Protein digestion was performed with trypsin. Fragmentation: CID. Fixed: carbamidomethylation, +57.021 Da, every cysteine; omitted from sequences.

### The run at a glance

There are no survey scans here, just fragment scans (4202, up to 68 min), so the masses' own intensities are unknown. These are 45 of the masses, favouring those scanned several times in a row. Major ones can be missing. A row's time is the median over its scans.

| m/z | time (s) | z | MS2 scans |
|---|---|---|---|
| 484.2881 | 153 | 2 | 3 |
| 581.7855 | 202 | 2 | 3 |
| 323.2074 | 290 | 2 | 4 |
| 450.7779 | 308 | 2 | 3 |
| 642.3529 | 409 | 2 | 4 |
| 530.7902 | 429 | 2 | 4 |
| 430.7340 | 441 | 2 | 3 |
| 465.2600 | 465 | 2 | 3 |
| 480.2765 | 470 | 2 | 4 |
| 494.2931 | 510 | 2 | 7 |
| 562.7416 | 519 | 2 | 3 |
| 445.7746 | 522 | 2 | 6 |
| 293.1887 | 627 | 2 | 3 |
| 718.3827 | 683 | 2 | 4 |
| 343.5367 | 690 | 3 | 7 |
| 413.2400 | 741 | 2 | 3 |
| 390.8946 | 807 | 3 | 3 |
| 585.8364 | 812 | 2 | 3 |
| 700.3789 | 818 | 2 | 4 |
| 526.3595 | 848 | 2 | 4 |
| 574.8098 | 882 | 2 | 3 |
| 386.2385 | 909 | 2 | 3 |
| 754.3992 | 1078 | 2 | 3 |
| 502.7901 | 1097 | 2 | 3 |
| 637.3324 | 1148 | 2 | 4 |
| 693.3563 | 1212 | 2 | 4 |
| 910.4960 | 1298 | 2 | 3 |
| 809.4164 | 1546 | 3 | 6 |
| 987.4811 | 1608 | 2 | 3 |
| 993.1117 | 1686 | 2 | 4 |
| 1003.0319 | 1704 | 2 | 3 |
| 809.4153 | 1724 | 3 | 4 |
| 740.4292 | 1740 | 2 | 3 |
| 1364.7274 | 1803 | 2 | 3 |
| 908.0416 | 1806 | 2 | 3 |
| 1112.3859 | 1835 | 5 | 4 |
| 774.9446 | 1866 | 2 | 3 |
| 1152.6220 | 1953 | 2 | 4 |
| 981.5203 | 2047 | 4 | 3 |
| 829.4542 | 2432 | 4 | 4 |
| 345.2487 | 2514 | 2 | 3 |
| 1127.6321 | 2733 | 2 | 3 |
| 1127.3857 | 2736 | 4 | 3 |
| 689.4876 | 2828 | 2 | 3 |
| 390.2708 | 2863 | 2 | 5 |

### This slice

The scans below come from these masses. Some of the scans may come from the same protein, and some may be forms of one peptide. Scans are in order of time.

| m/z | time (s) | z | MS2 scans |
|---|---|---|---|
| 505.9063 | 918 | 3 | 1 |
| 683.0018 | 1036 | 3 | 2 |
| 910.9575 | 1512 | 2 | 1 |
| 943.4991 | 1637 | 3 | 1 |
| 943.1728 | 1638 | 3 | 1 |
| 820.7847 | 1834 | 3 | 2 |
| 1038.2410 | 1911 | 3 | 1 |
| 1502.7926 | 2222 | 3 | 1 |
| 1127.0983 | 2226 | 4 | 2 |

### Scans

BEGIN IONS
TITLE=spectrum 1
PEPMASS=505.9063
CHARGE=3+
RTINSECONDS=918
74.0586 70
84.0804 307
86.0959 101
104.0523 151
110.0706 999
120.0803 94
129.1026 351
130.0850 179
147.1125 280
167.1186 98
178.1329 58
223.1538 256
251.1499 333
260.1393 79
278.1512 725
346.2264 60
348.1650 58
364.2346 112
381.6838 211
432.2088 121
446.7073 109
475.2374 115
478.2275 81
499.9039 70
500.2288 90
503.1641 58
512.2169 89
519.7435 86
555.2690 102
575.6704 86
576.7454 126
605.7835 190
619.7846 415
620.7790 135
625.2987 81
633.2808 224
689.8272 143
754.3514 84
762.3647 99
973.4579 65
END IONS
Plausible peptides:
1) YTCQAKNESGVEK at M+2	0.55
Fragment annotation:
74.06	y1(2+)
84.08	immonium K-17
129.10	y1-18
130.09	y1-17
147.11	y1
260.14	y5(2+)
381.68	y7(2+)
619.78	b11(2+)
625.30	y11(2+)
762.36	y7

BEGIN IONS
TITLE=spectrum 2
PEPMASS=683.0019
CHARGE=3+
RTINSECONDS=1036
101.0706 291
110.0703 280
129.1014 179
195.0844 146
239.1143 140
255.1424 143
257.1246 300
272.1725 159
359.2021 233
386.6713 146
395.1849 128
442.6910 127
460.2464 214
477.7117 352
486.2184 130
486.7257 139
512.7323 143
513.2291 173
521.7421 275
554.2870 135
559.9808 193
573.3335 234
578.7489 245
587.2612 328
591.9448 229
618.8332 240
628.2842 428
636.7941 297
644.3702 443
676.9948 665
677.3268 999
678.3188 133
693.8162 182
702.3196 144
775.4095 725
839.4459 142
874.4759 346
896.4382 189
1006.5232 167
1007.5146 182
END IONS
Plausible peptides:
1) QQHGPSHQAAMVMALTSPR	0.99
Fragment annotation:
101.07	a1
110.07	immonium H
239.11	b2-18
255.14	y2-17
257.12	b2
272.17	y2
359.20	y3
386.67	b7(2+)
460.25	y4
477.71	b9-17(2+)
486.22	b9(2+)
512.73	b10-18(2+)
513.23	b10-17(2+)
521.74	b10(2+)
573.33	y5
578.75	b11-17(2+)
587.26	b11(2+)
628.28	b12-17(2+)
636.79	b12(2+)
644.37	y6
676.99	precursor-18(3+)
677.33	precursor-17(3+)
702.32	b13(2+)
775.41	y7
874.48	y8

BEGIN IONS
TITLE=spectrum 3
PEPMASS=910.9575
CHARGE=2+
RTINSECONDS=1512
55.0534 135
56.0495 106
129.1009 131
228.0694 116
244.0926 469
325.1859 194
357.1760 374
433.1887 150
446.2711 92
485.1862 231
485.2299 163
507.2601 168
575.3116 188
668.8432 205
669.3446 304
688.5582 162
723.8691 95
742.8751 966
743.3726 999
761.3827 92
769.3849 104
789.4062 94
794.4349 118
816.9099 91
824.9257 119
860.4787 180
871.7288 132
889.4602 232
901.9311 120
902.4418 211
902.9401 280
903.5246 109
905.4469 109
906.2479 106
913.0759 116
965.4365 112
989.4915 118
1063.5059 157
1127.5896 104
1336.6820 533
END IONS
Plausible peptides:
1) (+43.01)-EALQPIHDLADEAISR	0.90
Fragment annotation:
244.09	b2
357.18	b3
446.27	y4
485.23	b4
575.31	y5
668.84	y12(2+)
669.34	y12(2+) isotope
723.87	y13-18(2+)
743.37	y7-18
761.38	y7
789.41	y14(2+)
824.93	y15(2+)
902.44	precursor-17(2+)
902.94	precursor-17(2+) isotope
989.49	y9
1336.68	y12

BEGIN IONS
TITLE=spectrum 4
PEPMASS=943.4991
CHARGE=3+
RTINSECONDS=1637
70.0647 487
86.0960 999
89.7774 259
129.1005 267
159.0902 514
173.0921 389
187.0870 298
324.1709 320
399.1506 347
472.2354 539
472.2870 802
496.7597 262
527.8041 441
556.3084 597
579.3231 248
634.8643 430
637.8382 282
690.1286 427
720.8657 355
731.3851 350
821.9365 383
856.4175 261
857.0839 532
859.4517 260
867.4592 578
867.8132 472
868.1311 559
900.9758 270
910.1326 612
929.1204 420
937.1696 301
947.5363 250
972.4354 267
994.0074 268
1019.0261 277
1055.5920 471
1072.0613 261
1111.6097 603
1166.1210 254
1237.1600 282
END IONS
Plausible peptides:
1) LDKDTLQN(+0.98)VLQVWYGPDEKIPSIR	0.40
2) LDKDTLQ(+0.98)NVLQVWYGPDEKIPSIR	0.30
3) LDKDTLQNVLQ(+0.98)VWYGPDEKIPSIR	0.10
The peaks do not settle the modification site.
Fragment annotation for the first candidate:
70.06	immonium P
86.10	immonium L/I
159.09	immonium W
399.15	internal GPDE
472.24	b4
472.29	y4
527.80	y9(2+)
556.31	y10(2+)
637.84	y11(2+)
859.45	b14(2+)
867.46	y22(3+)
900.98	y15(2+)
994.01	b17(2+)
1072.06	y18(2+)
1111.61	y10

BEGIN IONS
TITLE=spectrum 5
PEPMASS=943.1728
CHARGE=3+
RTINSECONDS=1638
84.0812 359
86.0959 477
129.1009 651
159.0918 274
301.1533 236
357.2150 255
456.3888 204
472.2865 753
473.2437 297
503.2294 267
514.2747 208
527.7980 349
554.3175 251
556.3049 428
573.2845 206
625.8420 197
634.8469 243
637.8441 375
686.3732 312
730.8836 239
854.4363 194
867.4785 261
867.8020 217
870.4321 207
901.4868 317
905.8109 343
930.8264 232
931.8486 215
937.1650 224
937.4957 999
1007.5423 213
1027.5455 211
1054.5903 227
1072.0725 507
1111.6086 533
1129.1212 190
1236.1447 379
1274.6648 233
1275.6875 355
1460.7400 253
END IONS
Plausible peptides:
1) LDKDTLQNVLQVWYGPDEKIPSIR	0.90
Fragment annotation:
84.08	immonium K-17
86.10	immonium L/I
159.09	immonium W
357.22	b3
472.29	y4
514.27	b9(2+)
527.80	y9(2+)
556.30	y10(2+)
573.28	b5
625.84	b11-18(2+)
634.85	b11(2+)
637.84	y11(2+)
686.37	b6
730.88	y12(2+)
937.17	precursor-18(3+)
937.50	precursor-17(3+)
1007.54	y17(2+)
1027.55	b9
1054.59	y9
1111.61	y10
1236.14	y21(2+)
1274.66	y11
1460.74	y12

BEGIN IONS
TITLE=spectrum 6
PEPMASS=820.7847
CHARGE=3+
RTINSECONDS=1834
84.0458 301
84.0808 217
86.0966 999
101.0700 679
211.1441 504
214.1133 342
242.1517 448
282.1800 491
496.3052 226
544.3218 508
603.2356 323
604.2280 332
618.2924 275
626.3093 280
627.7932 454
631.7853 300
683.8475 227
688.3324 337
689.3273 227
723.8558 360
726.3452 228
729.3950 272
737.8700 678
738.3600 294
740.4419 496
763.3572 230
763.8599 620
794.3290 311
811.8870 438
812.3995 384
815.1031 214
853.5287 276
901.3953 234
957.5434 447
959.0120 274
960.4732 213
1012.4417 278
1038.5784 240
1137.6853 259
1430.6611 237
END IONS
Plausible peptides:
1) RGSLQYQFGSELLQLPVHLFK	0.60
Fragment annotation:
84.08	immonium K-17
86.10	immonium L/I
101.07	immonium Q
544.32	y4
618.29	b11-18(2+)
688.33	b6-17
740.44	y6
815.10	precursor-17(3+)
853.53	y7
959.01	b17(2+)

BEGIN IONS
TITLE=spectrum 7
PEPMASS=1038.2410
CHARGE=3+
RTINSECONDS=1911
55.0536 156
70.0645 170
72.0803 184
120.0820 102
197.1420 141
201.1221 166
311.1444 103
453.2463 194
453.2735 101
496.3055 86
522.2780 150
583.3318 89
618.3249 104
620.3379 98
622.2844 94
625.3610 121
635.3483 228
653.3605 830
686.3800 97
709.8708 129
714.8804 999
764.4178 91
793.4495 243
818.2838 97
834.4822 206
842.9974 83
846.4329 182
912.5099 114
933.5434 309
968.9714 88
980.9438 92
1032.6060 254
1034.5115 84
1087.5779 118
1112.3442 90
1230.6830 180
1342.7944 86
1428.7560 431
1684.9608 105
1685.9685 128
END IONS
Plausible peptides: unidentified

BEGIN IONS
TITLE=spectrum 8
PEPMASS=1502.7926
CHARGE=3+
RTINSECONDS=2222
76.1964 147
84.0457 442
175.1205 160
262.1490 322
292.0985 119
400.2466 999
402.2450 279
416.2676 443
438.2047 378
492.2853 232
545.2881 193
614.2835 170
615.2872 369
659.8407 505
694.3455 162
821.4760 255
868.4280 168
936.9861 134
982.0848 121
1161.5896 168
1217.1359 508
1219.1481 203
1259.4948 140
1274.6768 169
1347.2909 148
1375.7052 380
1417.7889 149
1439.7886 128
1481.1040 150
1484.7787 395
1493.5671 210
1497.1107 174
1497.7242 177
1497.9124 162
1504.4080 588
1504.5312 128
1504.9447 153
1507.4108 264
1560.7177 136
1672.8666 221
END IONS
Plausible peptides:
1) IRNDDLNYIQTLLTVSLTLHLLQADEHTLPIAADLMTSSR at M+1	0.55
Fragment annotation:
175.12	y1
262.15	y2
614.28	b5
615.29	b5 isotope
694.35	y6
1161.59	y11
1219.15	b21(2+)
1274.68	y12
1375.71	y13
1672.87	b29(2+)

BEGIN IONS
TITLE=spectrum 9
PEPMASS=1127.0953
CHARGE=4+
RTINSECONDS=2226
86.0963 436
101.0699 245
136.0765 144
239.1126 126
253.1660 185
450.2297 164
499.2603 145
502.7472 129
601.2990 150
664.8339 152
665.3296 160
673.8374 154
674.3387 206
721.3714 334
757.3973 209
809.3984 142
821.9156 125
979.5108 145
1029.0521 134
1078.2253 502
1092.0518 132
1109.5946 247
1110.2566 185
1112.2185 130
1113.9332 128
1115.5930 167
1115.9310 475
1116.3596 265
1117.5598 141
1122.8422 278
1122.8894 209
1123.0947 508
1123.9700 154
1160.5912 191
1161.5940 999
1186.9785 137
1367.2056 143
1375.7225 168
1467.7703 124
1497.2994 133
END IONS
Plausible peptides:
1) IRNDDLNYIQTLLTVSLTLHLLQADEHTLPIAADLMTSSR	0.60
Fragment annotation:
86.10	immonium L/I
101.07	immonium Q
136.08	immonium Y
239.11	internal HT
253.17	b2-17
450.23	y4
499.26	b4
502.75	b8(2+)
664.83	b11-18(2+)
665.33	b11-17(2+)
673.84	b11(2+)
674.34	b11(2+) isotope
721.37	b12-18(2+)
1029.05	b18-17(2+)
1115.59	b29(3+)
1115.93	b29(3+) isotope
1117.56	b9
1122.84	precursor-17(4+)
1123.09	precursor-17(4+) isotope
1161.59	y11
1367.21	y25(2+)
1375.72	y13
1497.30	b26(2+)

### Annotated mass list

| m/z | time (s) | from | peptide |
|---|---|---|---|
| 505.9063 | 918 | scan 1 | YTCQAKNESGVEK at M+2 (uncertain) |
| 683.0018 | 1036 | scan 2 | QQHGPSHQAAMVMALTSPR |
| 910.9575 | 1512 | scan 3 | (+43.01)-EALQPIHDLADEAISR |
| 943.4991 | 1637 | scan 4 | LDKDTLQN(+0.98)VLQVWYGPDEKIPSIR (site uncertain) |
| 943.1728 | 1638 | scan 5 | LDKDTLQNVLQVWYGPDEKIPSIR |
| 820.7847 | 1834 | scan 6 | RGSLQYQFGSELLQLPVHLFK (uncertain) |
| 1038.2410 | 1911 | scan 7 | no label |
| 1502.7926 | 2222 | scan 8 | IRNDDLNYIQTLLTVSLTLHLLQADEHTLPIAADLMTSSR at M+1 (uncertain) |
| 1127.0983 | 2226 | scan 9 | IRNDDLNYIQTLLTVSLTLHLLQADEHTLPIAADLMTSSR (uncertain) |